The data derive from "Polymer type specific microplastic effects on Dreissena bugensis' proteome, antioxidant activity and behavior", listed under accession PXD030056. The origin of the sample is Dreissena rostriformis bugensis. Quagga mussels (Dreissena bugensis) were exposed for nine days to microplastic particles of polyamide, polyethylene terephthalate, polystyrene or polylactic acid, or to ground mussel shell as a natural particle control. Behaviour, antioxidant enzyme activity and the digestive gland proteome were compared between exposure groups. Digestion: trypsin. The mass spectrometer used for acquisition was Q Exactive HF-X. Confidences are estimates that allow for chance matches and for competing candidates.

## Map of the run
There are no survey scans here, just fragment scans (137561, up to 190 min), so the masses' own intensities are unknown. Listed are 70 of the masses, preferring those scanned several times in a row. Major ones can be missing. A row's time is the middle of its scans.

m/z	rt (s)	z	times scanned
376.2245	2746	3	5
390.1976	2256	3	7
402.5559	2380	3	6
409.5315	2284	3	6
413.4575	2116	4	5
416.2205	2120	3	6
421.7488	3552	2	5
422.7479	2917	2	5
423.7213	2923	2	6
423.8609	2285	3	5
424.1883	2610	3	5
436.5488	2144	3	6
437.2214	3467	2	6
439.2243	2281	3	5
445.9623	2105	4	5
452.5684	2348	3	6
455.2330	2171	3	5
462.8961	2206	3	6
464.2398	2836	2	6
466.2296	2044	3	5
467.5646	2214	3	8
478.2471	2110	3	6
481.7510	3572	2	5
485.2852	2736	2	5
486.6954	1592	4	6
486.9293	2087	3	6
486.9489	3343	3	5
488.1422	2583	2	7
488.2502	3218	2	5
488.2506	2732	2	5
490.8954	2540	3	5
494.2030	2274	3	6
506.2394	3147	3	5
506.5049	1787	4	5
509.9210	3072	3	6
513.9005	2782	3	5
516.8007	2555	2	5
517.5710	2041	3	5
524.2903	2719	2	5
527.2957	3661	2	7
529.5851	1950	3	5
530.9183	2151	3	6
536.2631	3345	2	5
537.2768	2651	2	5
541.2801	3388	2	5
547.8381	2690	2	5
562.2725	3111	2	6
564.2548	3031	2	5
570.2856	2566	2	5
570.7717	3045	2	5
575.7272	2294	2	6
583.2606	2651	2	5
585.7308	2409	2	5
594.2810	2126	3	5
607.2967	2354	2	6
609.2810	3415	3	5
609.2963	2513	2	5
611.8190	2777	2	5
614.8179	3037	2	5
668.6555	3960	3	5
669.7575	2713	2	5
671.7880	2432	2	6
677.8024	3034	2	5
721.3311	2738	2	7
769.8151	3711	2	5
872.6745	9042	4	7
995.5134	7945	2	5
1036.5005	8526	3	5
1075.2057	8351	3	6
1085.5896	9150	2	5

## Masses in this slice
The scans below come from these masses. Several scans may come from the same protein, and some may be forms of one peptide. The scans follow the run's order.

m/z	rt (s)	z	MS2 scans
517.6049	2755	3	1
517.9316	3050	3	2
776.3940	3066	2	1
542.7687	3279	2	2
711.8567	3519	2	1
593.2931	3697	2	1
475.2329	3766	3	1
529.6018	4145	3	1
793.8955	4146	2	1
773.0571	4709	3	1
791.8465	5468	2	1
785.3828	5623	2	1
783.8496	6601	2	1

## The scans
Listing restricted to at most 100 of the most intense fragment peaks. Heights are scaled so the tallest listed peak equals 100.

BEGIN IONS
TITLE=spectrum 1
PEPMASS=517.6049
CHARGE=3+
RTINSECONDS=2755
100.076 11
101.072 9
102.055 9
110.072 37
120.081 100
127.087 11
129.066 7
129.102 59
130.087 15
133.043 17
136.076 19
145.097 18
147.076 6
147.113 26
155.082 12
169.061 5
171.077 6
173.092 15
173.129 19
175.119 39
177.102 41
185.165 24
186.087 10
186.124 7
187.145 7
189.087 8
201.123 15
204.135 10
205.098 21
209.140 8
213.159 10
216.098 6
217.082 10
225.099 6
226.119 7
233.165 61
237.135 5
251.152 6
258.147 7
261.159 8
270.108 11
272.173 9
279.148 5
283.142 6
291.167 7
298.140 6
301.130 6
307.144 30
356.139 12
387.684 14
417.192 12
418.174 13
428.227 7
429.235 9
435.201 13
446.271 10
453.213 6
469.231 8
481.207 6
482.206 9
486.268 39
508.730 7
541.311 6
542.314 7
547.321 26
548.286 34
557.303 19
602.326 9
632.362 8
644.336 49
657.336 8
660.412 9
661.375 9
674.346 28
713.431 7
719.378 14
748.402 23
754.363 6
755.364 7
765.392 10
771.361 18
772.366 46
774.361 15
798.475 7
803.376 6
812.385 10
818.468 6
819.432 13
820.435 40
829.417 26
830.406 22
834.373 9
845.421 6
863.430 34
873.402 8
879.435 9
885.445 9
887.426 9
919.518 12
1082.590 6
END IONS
Ranked matches:
* LSMHYTGTLTNGKK | 90%
Fragment annotation: 147.113 y1; 446.271 y4; 547.321 y5; 660.412 y6; 818.468 y8; 919.518 y9; 1082.590 y10; 201.123 b2; 469.231 b4; 129.102 y1-H2O; 130.087 y1-NH3; 873.402 b8-H2O; 173.129 a2; 110.072 immonium H; 136.076 immonium Y

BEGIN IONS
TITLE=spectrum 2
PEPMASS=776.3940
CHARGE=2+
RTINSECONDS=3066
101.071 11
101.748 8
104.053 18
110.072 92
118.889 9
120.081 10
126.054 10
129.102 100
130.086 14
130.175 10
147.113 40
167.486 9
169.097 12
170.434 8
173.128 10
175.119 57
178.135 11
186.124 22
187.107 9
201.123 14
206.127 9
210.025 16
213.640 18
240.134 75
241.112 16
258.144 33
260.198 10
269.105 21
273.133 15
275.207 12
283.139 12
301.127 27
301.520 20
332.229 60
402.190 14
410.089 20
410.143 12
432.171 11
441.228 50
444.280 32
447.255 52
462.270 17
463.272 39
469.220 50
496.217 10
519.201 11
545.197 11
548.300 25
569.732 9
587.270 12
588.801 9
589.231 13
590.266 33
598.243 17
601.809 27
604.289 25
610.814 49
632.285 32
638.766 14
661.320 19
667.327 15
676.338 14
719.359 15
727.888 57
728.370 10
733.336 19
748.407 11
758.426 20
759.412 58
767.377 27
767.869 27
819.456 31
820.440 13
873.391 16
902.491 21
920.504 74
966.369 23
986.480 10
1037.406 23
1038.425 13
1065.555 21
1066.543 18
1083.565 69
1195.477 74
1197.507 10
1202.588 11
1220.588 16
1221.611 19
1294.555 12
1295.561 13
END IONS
Relative to scan 1, the neutral mass is about 0.98 Da heavier. The peaks in common include that scan's b2, b4 and y1. Shifted by that mass: scan 1's y4 to 447.255, y5 to 548.300, y8 to 819.456, y9 to 920.504, y10 to 1083.565.
Ranked matches:
* LSMHYTGTLTN(deam)GKK | 99%
Fragment annotation: 147.113 y1; 275.207 y2; 332.229 y3; 447.255 y4; 548.300 y5; 819.456 y8; 920.504 y9; 1083.565 y10; 610.814 y11^2; 676.338 y12^2; 201.123 b2; 469.220 b4; 632.285 b5; 733.336 b6; 129.102 y1-H2O; 130.086 y1-NH3; 902.491 y9-H2O; 1065.555 y10-H2O; 1066.543 y10-NH3; 601.809 y11-H2O^2; 667.327 y12-H2O^2; 873.391 b8-H2O; 986.480 b9-H2O; 173.128 a2; 441.228 a4; 604.289 a5; 432.171 int(MHY); 519.201 int(SMHY); 104.053 immonium M; 110.072 immonium H

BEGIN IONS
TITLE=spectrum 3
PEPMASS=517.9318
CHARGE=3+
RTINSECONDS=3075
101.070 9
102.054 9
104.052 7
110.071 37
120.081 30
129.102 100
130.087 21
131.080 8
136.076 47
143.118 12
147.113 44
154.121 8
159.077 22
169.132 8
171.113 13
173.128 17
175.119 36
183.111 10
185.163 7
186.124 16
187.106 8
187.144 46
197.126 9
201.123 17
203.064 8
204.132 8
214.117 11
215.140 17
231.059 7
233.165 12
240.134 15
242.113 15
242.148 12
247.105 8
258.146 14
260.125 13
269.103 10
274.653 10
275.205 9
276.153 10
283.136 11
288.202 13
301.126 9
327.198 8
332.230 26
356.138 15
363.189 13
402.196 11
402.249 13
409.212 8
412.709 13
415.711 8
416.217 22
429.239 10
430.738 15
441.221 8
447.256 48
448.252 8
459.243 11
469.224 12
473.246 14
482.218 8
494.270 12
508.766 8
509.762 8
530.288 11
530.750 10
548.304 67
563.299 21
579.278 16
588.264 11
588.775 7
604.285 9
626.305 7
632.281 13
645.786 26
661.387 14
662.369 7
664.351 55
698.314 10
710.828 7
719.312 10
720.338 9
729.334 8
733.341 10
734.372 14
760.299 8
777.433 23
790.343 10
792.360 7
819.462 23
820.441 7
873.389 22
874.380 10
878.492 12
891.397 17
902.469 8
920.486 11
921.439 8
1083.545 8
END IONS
Same neutral mass as scan 2, at another charge and at about the same time. The peaks in common include scan 2's b5, b6, y1, y2, y3, y4, y5 and y8.
Ranked matches:
* LSMHYTGTLTN(deam)GKK | 98%
Fragment annotation: 147.113 y1; 275.205 y2; 332.230 y3; 447.256 y4; 548.304 y5; 274.653 y5^2; 661.387 y6; 819.462 y8; 201.123 b2; 469.224 b4; 632.281 b5; 733.341 b6; 790.343 b7; 891.397 b8; 129.102 y1-H2O; 130.087 y1-NH3; 530.288 y5-H2O; 183.111 b2-H2O; 873.389 b8-H2O; 173.128 a2; 242.113 int(TGT-H2O); 260.125 int(TGT); 356.138 int(SMH); 402.196 int(TN(deam)GK); 104.052 immonium M; 110.071 immonium H; 136.076 immonium Y

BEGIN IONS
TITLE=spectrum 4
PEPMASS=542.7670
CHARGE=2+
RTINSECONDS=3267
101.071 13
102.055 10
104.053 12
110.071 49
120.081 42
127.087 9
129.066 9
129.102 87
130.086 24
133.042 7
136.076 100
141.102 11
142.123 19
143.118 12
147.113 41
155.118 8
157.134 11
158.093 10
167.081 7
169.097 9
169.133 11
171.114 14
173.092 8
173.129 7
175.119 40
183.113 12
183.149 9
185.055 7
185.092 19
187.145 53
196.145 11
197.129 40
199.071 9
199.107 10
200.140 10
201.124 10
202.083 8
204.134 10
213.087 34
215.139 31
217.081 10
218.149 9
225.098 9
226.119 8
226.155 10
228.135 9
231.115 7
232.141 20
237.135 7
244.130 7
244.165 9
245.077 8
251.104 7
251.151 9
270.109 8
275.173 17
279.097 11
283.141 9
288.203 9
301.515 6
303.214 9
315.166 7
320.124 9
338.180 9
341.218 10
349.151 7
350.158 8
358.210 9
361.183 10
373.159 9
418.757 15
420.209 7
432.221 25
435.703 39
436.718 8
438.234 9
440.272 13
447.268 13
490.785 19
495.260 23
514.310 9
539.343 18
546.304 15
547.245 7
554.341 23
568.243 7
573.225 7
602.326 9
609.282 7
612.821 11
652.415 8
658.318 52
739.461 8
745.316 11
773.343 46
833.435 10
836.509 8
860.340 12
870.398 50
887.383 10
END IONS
Ranked matches:
* ITPDYGYGAK | 99%
Fragment annotation: 147.113 y1; 218.149 y2; 275.173 y3; 438.234 y4; 495.260 y5; 658.318 y6; 773.343 y7; 870.398 y8; 435.703 y8^2; 215.139 b2; 129.102 y1-H2O; 130.086 y1-NH3; 200.140 y2-H2O; 201.124 y2-NH3; 197.129 b2-H2O; 187.145 a2; 349.151 int(GYGA); 136.076 immonium Y

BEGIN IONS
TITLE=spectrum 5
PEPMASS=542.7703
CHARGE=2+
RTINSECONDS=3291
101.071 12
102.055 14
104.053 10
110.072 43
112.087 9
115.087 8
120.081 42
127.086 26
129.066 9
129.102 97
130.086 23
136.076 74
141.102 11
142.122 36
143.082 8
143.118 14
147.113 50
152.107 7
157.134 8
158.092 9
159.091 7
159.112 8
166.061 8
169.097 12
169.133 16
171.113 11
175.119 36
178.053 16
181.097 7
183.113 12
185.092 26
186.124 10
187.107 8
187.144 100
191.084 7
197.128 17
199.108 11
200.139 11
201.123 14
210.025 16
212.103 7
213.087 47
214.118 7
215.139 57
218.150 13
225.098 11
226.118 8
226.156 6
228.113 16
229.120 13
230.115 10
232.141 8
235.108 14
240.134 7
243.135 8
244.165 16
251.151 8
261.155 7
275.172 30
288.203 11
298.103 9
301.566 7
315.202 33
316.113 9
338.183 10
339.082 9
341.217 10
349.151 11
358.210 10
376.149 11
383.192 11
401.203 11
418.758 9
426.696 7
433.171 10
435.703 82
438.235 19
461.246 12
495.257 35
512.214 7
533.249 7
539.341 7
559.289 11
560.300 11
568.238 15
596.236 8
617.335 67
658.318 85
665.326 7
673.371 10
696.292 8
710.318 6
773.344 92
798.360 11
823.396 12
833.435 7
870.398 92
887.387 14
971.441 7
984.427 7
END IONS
Same precursor as scan 4 and at about the same time. Recurring here: scan 4's y2, y3, y4, y5, y6, y7, y8 and y8^2.
Ranked matches:
* ITPDYGYGAK | 99%
Fragment annotation: 147.113 y1; 218.150 y2; 275.172 y3; 438.235 y4; 495.257 y5; 658.318 y6; 773.344 y7; 870.398 y8; 435.703 y8^2; 971.441 y9; 215.139 b2; 129.102 y1-H2O; 130.086 y1-NH3; 200.139 y2-H2O; 201.123 y2-NH3; 426.696 y8-H2O^2; 197.128 b2-H2O; 187.144 a2; 101.071 int(GA-CO); 129.066 int(GA); 171.113 int(TP-CO); 181.097 int(TP-H2O); 185.092 int(PD-CO); 199.108 int(TP); 213.087 int(PD); 349.151 int(GYGA); 376.149 int(PDY); 433.171 int(PDYG); 596.236 int(PDYGY); 136.076 immonium Y

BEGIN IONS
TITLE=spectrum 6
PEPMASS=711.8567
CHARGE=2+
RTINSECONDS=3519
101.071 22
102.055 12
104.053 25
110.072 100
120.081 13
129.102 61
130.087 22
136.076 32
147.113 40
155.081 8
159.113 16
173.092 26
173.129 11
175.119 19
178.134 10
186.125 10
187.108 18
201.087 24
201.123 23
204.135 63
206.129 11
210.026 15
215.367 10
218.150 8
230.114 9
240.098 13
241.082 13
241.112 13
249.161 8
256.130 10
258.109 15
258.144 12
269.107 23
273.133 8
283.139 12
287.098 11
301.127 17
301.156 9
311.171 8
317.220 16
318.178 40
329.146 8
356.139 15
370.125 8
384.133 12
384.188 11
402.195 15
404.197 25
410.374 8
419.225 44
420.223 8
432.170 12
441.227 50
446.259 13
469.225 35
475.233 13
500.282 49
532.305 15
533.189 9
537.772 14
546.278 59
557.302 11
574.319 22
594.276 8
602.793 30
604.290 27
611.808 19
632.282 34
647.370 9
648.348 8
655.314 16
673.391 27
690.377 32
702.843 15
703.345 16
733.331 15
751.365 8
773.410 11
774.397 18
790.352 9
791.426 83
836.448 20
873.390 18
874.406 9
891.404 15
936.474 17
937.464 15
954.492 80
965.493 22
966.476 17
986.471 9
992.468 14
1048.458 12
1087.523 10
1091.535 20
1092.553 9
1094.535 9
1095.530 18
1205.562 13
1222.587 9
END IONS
Against scan 1, the neutral mass is about 128.09 Da lighter. The peaks in common include that scan's b2, b4 and y1. Moved by the same mass: that scan's y4 to 318.178 (y3 here), y5 to 419.225 (y4 here), y6 to 532.305 (y5 here), y8 to 690.377 (y7 here), y9 to 791.426 (y8 here).
Ranked matches:
* LSMHYTGTLTNGK | 99%
Fragment annotation: 147.113 y1; 204.135 y2; 318.178 y3; 419.225 y4; 532.305 y5; 690.377 y7; 791.426 y8; 954.492 y9; 1091.535 y10; 546.278 y10^2; 1222.587 y11; 655.314 y12^2; 201.123 b2; 469.225 b4; 632.282 b5; 733.331 b6; 790.352 b7; 891.404 b8; 129.102 y1-H2O; 130.087 y1-NH3; 186.125 y2-H2O; 187.108 y2-NH3; 301.156 y3-NH3; 402.195 y4-NH3; 773.410 y8-H2O; 774.397 y8-NH3; 936.474 y9-H2O; 937.464 y9-NH3; 537.772 y10-NH3^2; 1205.562 y11-NH3; 602.793 y11-H2O^2; 873.390 b8-H2O; 986.471 b9-H2O; 1087.523 b10-H2O; 173.129 a2; 441.227 a4; 604.290 a5; 702.843 parent-H2O^2; 703.345 parent-NH3^2; 241.112 int(MH-CO); 269.107 int(MH); 273.133 int(HY-CO); 301.127 int(HY); 356.139 int(SMH); 432.170 int(MHY); 104.053 immonium M; 110.072 immonium H; 136.076 immonium Y
Likely co-fragmented peptide: AEQEEYVQEGIK, charge 2, m/z 711.84; its peaks: 201.087 b2; 317.220 y3; 329.146 b3; 446.259 y4; 574.319 y5; 673.391 y6; 836.448 y7; 965.493 y8; 1094.535 y9

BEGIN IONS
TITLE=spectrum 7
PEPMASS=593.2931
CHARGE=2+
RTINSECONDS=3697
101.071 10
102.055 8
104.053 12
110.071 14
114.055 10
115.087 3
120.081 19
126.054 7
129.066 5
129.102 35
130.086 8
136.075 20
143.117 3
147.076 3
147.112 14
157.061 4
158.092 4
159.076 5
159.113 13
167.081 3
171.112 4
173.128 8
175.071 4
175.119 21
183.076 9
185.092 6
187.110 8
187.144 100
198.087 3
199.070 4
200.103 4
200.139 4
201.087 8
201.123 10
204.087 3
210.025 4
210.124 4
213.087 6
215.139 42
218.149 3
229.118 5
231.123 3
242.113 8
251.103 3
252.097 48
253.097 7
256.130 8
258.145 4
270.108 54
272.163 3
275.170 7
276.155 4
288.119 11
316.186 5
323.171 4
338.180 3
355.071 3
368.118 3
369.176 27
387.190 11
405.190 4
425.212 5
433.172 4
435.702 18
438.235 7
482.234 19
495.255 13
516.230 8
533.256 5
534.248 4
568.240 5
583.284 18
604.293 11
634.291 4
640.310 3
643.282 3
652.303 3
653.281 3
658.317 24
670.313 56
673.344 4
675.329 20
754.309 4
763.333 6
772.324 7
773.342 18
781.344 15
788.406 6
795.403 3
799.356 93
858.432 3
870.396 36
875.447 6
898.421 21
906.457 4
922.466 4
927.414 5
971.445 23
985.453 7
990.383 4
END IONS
Against scan 5, the neutral mass is about 101.05 Da heavier. The peaks in common include scan 5's y3, y4, y5, y6, y7, y8, y8^2 and y9. Shifted by that mass: that scan's b2 to 316.186 (b3 here).
Ranked matches:
* TITPDYGYGAK | 99%
Fragment annotation: 147.112 y1; 218.149 y2; 275.170 y3; 438.235 y4; 495.255 y5; 658.317 y6; 773.342 y7; 870.396 y8; 435.702 y8^2; 971.445 y9; 215.139 b2; 316.186 b3; 129.102 y1-H2O; 130.086 y1-NH3; 200.139 y2-H2O; 201.123 y2-NH3; 258.145 y3-NH3; 187.144 a2; 433.172 int(PDYG); 136.075 immonium Y

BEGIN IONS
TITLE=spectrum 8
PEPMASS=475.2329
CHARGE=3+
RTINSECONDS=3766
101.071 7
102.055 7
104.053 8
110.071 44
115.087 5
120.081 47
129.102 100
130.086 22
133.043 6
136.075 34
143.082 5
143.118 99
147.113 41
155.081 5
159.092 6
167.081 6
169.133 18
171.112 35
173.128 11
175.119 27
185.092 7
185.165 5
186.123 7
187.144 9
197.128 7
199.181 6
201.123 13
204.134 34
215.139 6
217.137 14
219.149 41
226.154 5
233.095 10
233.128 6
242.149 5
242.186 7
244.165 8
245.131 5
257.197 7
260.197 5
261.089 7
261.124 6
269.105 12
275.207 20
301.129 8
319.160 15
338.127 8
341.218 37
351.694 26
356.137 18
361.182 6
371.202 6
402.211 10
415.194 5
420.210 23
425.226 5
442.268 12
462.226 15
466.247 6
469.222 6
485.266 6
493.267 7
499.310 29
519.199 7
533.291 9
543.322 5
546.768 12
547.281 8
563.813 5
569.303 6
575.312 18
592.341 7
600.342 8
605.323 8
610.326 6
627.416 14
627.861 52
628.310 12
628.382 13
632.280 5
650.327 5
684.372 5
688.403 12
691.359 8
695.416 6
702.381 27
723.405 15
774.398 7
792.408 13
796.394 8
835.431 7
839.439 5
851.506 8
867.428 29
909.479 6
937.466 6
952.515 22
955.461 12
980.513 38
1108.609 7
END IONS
Relative to scan 6, this peptide measures about 0.98 Da heavier. Recurring here: that scan's b2, b4, b5, y1 and y2. Shifted by that mass: scan 6's y3 to 319.160, y4 to 420.210, y5 to 533.291, y7 to 691.359, y8 to 792.408.
Ranked matches:
* LSMHYTGTLTN(deam)GK | 99%
Fragment annotation: 147.113 y1; 204.134 y2; 319.160 y3; 420.210 y4; 533.291 y5; 691.359 y7; 792.408 y8; 546.768 y10^2; 201.123 b2; 469.222 b4; 632.280 b5; 129.102 y1-H2O; 130.086 y1-NH3; 186.123 y2-H2O; 774.398 y8-H2O; 937.466 y9-H2O; 173.128 a2; 338.127 int(SMH-H2O); 356.137 int(SMH); 519.199 int(SMHY); 104.053 immonium M; 110.071 immonium H; 136.075 immonium Y

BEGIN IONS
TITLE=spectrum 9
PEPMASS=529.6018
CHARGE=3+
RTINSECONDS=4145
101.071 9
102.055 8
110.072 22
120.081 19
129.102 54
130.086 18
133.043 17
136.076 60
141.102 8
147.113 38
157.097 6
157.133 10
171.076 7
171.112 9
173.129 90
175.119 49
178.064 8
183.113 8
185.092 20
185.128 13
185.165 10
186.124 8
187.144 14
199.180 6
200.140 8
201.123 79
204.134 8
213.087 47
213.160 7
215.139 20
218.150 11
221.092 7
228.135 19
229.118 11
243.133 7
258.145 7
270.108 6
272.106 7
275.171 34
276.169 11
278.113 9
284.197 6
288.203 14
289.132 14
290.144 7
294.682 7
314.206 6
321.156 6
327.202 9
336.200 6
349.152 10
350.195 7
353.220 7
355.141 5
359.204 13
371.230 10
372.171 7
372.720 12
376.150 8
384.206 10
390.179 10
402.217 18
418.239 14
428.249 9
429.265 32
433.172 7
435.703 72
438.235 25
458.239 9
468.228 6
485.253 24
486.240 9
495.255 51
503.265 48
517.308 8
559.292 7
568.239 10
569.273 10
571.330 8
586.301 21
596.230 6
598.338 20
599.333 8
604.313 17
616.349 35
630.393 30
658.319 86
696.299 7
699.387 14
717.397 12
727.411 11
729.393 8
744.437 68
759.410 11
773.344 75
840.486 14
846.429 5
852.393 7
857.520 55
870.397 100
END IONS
Compared with scan 7, this peptide measures about 401.21 Da heavier. Recurring here: that scan's y2, y3, y4, y5, y6, y7, y8 and y8^2. Moved by the same mass: that scan's b2 to 616.349 (b5 here), b3 to 717.397 (b6 here).
Ranked matches:
* C(cam)KLTITPDYGYGAK | 99%
Fragment annotation: 147.113 y1; 218.150 y2; 275.171 y3; 438.235 y4; 495.255 y5; 658.319 y6; 773.344 y7; 870.397 y8; 435.703 y8^2; 289.132 b2; 402.217 b3; 503.265 b4; 616.349 b5; 717.397 b6; 359.204 b6^2; 129.102 y1-H2O; 130.086 y1-NH3; 200.140 y2-H2O; 201.123 y2-NH3; 258.145 y3-NH3; 852.393 y8-H2O; 272.106 b2-NH3; 384.206 b3-H2O; 485.253 b4-H2O; 486.240 b4-NH3; 243.133 b4-H2O^2; 598.338 b5-H2O; 699.387 b6-H2O; 350.195 b6-H2O^2; 133.043 a1; 185.092 int(PD-CO); 187.144 int(LT-CO); 213.087 int(PD); 215.139 int(LT); 221.092 int(YG); 278.113 int(GYG); 349.152 int(GYGA); 376.150 int(PDY); 433.172 int(PDYG); 596.230 int(PDYGY); 136.076 immonium Y

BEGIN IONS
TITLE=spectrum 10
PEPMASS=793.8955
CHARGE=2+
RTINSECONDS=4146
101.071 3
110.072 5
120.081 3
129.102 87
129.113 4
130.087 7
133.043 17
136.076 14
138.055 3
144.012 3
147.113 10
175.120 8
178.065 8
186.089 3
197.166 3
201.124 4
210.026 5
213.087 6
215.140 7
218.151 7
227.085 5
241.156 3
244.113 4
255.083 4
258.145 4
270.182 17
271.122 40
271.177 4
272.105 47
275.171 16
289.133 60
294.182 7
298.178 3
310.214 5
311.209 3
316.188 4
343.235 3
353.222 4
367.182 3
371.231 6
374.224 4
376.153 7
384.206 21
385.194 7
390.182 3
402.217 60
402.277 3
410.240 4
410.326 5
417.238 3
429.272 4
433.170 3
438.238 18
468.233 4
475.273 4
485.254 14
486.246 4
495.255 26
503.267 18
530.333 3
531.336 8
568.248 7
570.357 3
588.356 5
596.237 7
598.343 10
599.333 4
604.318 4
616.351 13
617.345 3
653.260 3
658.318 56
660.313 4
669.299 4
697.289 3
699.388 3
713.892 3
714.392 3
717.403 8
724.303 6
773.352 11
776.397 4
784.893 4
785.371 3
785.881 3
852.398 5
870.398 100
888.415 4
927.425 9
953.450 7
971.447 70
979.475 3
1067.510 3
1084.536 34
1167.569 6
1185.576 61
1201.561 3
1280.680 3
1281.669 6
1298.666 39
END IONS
Same neutral mass as scan 9, at another charge and at about the same time. Shared peaks include scan 9's y1, y2, y3, y4, y5, y6, y7 and y8.
Ranked matches:
* C(cam)KLTITPDYGYGAK | 99%
Fragment annotation: 147.113 y1; 218.151 y2; 275.171 y3; 438.238 y4; 495.255 y5; 658.318 y6; 773.352 y7; 870.398 y8; 971.447 y9; 1084.536 y10; 1185.576 y11; 1298.666 y12; 713.892 y13^2; 289.133 b2; 402.217 b3; 503.267 b4; 616.351 b5; 717.403 b6; 129.102 y1-H2O; 130.087 y1-NH3; 201.124 y2-NH3; 258.145 y3-NH3; 852.398 y8-H2O; 953.450 y9-H2O; 1067.510 y10-NH3; 1167.569 y11-H2O; 271.122 b2-H2O; 272.105 b2-NH3; 384.206 b3-H2O; 385.194 b3-NH3; 485.254 b4-H2O; 486.246 b4-NH3; 598.343 b5-H2O; 599.333 b5-NH3; 699.388 b6-H2O; 133.043 a1; 374.224 a3; 475.273 a4; 588.356 a5; 784.893 parent-H2O^2; 785.371 parent-NH3^2; 213.087 int(PD); 215.140 int(LT); 298.178 int(TIT-H2O); 316.188 int(TIT); 343.235 int(KLT); 376.153 int(PDY); 429.272 int(LTIT); 433.170 int(PDYG); 596.237 int(PDYGY); 653.260 int(PDYGYG); 136.076 immonium Y; 714.392 y13^2 13C

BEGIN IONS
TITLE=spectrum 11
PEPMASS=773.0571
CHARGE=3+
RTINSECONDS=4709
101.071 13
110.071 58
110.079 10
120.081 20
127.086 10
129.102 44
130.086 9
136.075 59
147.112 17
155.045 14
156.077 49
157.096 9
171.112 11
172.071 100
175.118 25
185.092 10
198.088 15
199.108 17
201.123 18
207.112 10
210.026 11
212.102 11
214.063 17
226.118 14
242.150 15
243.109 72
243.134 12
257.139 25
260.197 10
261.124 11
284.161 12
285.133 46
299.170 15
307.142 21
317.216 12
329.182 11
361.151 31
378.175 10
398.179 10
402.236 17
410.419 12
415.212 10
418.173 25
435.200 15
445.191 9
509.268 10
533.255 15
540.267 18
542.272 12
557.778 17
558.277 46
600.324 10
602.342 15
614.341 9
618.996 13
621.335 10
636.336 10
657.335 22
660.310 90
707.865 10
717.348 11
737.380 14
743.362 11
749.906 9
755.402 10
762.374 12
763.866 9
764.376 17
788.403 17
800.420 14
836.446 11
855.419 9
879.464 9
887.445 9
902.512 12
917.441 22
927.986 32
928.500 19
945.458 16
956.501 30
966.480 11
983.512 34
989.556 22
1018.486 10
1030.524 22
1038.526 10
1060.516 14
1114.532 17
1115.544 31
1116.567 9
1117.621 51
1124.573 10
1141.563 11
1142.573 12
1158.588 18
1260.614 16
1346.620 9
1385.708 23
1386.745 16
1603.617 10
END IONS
Ranked matches:
* GNAYGPSATINIQIEKPQQC(cam)K | 99%
Fragment annotation: 147.112 y1; 307.142 y2; 435.200 y3; 660.310 y5; 788.403 y6; 917.441 y7; 1030.524 y8; 1158.588 y9; 636.336 y10^2; 1385.708 y11; 749.906 y12^2; 800.420 y13^2; 879.464 y15^2; 927.986 y16^2; 956.501 y17^2; 172.071 b2; 243.109 b3; 129.102 y1-H2O; 130.086 y1-NH3; 418.173 y3-NH3; 155.045 b2-NH3; 445.191 b5-H2O; 1141.563 b12-H2O; 329.182 int(TIN); 101.071 immonium Q; 136.075 immonium Y; 1142.573 b12-H2O 13C

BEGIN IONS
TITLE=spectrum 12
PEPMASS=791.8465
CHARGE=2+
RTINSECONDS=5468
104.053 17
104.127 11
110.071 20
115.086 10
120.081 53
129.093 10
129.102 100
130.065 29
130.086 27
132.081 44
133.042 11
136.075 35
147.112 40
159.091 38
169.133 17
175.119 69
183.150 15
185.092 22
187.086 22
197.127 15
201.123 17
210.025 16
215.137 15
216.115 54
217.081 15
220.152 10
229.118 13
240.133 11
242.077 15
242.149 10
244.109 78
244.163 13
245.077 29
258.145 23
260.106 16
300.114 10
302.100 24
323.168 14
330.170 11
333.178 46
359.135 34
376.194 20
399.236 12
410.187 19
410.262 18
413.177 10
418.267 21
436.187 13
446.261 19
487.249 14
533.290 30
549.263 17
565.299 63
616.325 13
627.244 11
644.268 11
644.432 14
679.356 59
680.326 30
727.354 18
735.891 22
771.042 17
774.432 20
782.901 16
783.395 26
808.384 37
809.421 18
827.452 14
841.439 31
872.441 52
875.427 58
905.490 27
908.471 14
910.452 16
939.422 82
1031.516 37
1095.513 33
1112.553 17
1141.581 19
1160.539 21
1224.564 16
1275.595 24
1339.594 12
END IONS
Ranked matches:
* GWDEGVMQM(ox)SLGEK | 99%
Fragment annotation: 147.112 y1; 333.178 y3; 446.261 y4; 533.290 y5; 680.326 y6; 808.384 y7; 939.422 y8; 1095.513 y10; 1224.564 y11; 1339.594 y12; 244.109 b2; 359.135 b3; 644.268 b6; 129.102 y1-H2O; 130.086 y1-NH3; 258.145 y2-H2O; 616.325 y6-CH4SO; 875.427 y8-CH4SO; 1031.516 y10-CH4SO; 1275.595 y12-CH4SO; 216.115 a2; 302.100 int(DEG); 104.053 immonium M; 159.091 immonium W

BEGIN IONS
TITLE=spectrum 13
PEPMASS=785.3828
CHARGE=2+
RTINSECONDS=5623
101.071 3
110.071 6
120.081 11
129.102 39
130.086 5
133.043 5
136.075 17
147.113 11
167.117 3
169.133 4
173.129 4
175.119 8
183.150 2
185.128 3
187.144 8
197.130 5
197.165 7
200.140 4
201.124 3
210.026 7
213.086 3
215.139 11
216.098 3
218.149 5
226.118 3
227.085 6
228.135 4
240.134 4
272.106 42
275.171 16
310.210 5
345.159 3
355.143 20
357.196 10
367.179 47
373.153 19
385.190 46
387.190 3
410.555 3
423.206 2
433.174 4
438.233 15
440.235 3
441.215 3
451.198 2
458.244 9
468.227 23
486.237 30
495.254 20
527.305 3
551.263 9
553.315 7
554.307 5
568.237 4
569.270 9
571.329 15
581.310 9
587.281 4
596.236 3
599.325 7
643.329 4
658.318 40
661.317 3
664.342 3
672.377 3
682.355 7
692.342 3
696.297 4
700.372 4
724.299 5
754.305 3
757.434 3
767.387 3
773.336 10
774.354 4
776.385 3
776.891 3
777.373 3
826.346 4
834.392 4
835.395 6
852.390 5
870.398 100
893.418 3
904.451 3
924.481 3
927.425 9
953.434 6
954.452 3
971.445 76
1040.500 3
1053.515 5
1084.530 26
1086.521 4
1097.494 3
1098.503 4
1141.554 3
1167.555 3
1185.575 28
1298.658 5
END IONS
Against scan 10, the neutral mass is about 17.03 Da lighter. Shared peaks include that scan's y4, y5, y6, y8, y9, y10, y11 and y12. Shifted by that mass: that scan's b2 to 272.106, b3 to 385.190, b4 to 486.237, b5 to 599.325, b6 to 700.372.
Ranked matches:
* C(pyrocam)KLTITPDYGYGAK | 75%
Fragment annotation: 147.113 y1; 218.149 y2; 275.171 y3; 438.233 y4; 495.254 y5; 658.318 y6; 870.398 y8; 971.445 y9; 1084.530 y10; 1185.575 y11; 1298.658 y12; 272.106 b2; 385.190 b3; 486.237 b4; 599.325 b5; 700.372 b6; 129.102 y1-H2O; 130.086 y1-NH3; 200.140 y2-H2O; 201.124 y2-NH3; 852.390 y8-H2O; 953.434 y9-H2O; 367.179 b3-H2O; 468.227 b4-H2O; 581.310 b5-H2O; 682.355 b6-H2O; 357.196 a3; 458.244 a4; 571.329 a5; 672.377 a6; 776.385 parent-H2O^2; 187.144 int(LT-CO); 197.130 int(LT-H2O); 213.086 int(PD); 215.139 int(LT); 433.174 int(PDYG); 596.236 int(PDYGY); 136.075 immonium Y; 776.891 parent-H2O^2 13C

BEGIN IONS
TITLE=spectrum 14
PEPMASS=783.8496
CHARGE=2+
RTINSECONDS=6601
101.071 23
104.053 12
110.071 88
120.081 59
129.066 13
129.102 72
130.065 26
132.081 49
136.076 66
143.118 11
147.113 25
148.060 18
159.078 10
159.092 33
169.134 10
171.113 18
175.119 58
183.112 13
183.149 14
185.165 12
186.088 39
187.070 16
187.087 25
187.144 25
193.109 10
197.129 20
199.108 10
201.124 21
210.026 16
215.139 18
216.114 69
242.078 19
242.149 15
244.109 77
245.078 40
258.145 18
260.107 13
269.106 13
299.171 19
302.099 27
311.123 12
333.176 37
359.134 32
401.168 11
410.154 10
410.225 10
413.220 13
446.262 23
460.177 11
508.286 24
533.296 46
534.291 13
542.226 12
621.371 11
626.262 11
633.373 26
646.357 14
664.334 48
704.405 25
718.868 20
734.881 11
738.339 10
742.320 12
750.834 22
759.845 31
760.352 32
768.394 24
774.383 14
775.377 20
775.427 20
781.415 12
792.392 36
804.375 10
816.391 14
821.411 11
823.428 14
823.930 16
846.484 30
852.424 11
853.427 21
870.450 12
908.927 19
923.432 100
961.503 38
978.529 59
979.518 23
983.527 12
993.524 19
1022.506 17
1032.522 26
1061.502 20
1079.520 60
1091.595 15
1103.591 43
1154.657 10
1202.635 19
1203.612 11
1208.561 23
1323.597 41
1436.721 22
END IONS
Relative to scan 12, this peptide measures about 15.99 Da lighter. Recurring here: that scan's b2, b3, y1, y3, y4 and y5. Shifted by that mass: that scan's y6 to 664.334, y7 to 792.392, y8 to 923.432, y10 to 1079.520, y11 to 1208.561.
Ranked matches:
* GWDEGVMQMSLGEK | 99%
Fragment annotation: 147.113 y1; 333.176 y3; 446.262 y4; 533.296 y5; 664.334 y6; 792.392 y7; 923.432 y8; 1022.506 y9; 1079.520 y10; 1208.561 y11; 1323.597 y12; 244.109 b2; 359.134 b3; 129.102 y1-H2O; 258.145 y2-H2O; 774.383 y7-H2O; 775.377 y7-NH3; 1061.502 y10-H2O; 626.262 b6-H2O; 216.114 a2; 302.099 int(DEG); 401.168 int(DEGV); 101.071 immonium Q; 104.053 immonium M; 159.092 immonium W

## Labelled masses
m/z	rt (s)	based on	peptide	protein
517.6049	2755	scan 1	LSMHYTGTLTNGKK	peptidylprolyl isomerase (A0A9D4EAW6)
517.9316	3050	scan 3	LSMHYTGTLTN(deam)GKK	peptidylprolyl isomerase (A0A9D4EAW6)
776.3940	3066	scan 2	LSMHYTGTLTN(deam)GKK	peptidylprolyl isomerase (A0A9D4EAW6)
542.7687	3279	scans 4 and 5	ITPDYGYGAK	peptidylprolyl isomerase (A0A9D4EAW6)
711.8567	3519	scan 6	LSMHYTGTLTNGK	peptidylprolyl isomerase (A0A9D4EAW6)
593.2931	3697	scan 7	TITPDYGYGAK	peptidylprolyl isomerase (A0A9D4EAW6)
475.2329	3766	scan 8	LSMHYTGTLTN(deam)GK	peptidylprolyl isomerase (A0A9D4EAW6)
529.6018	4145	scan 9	C(cam)KLTITPDYGYGAK	peptidylprolyl isomerase (A0A9D4EAW6)
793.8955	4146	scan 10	C(cam)KLTITPDYGYGAK	peptidylprolyl isomerase (A0A9D4EAW6)
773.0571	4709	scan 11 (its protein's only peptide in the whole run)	GNAYGPSATINIQIEKPQQC(cam)K	Uncharacterized protein (A0A9D4BI20) (rests on one peptide)
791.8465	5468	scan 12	GWDEGVMQM(ox)SLGEK	peptidylprolyl isomerase (A0A9D4EAW6)
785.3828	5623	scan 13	C(pyrocam)KLTITPDYGYGAK (uncertain)	peptidylprolyl isomerase (A0A9D4EAW6), if the peptide is right
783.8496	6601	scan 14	GWDEGVMQMSLGEK	peptidylprolyl isomerase (A0A9D4EAW6)

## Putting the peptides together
- Scans 1, 2, 3, 4, 5, 6, 7, 8, 9, 10, 12 and 14: 6 peptides of peptidylprolyl isomerase (DPMN_176995, A0A9D4EAW6, Dreissena polymorpha). These scans cover residues 23-36 and 59-86 of its 93 residues. Scan 13 may belong here too.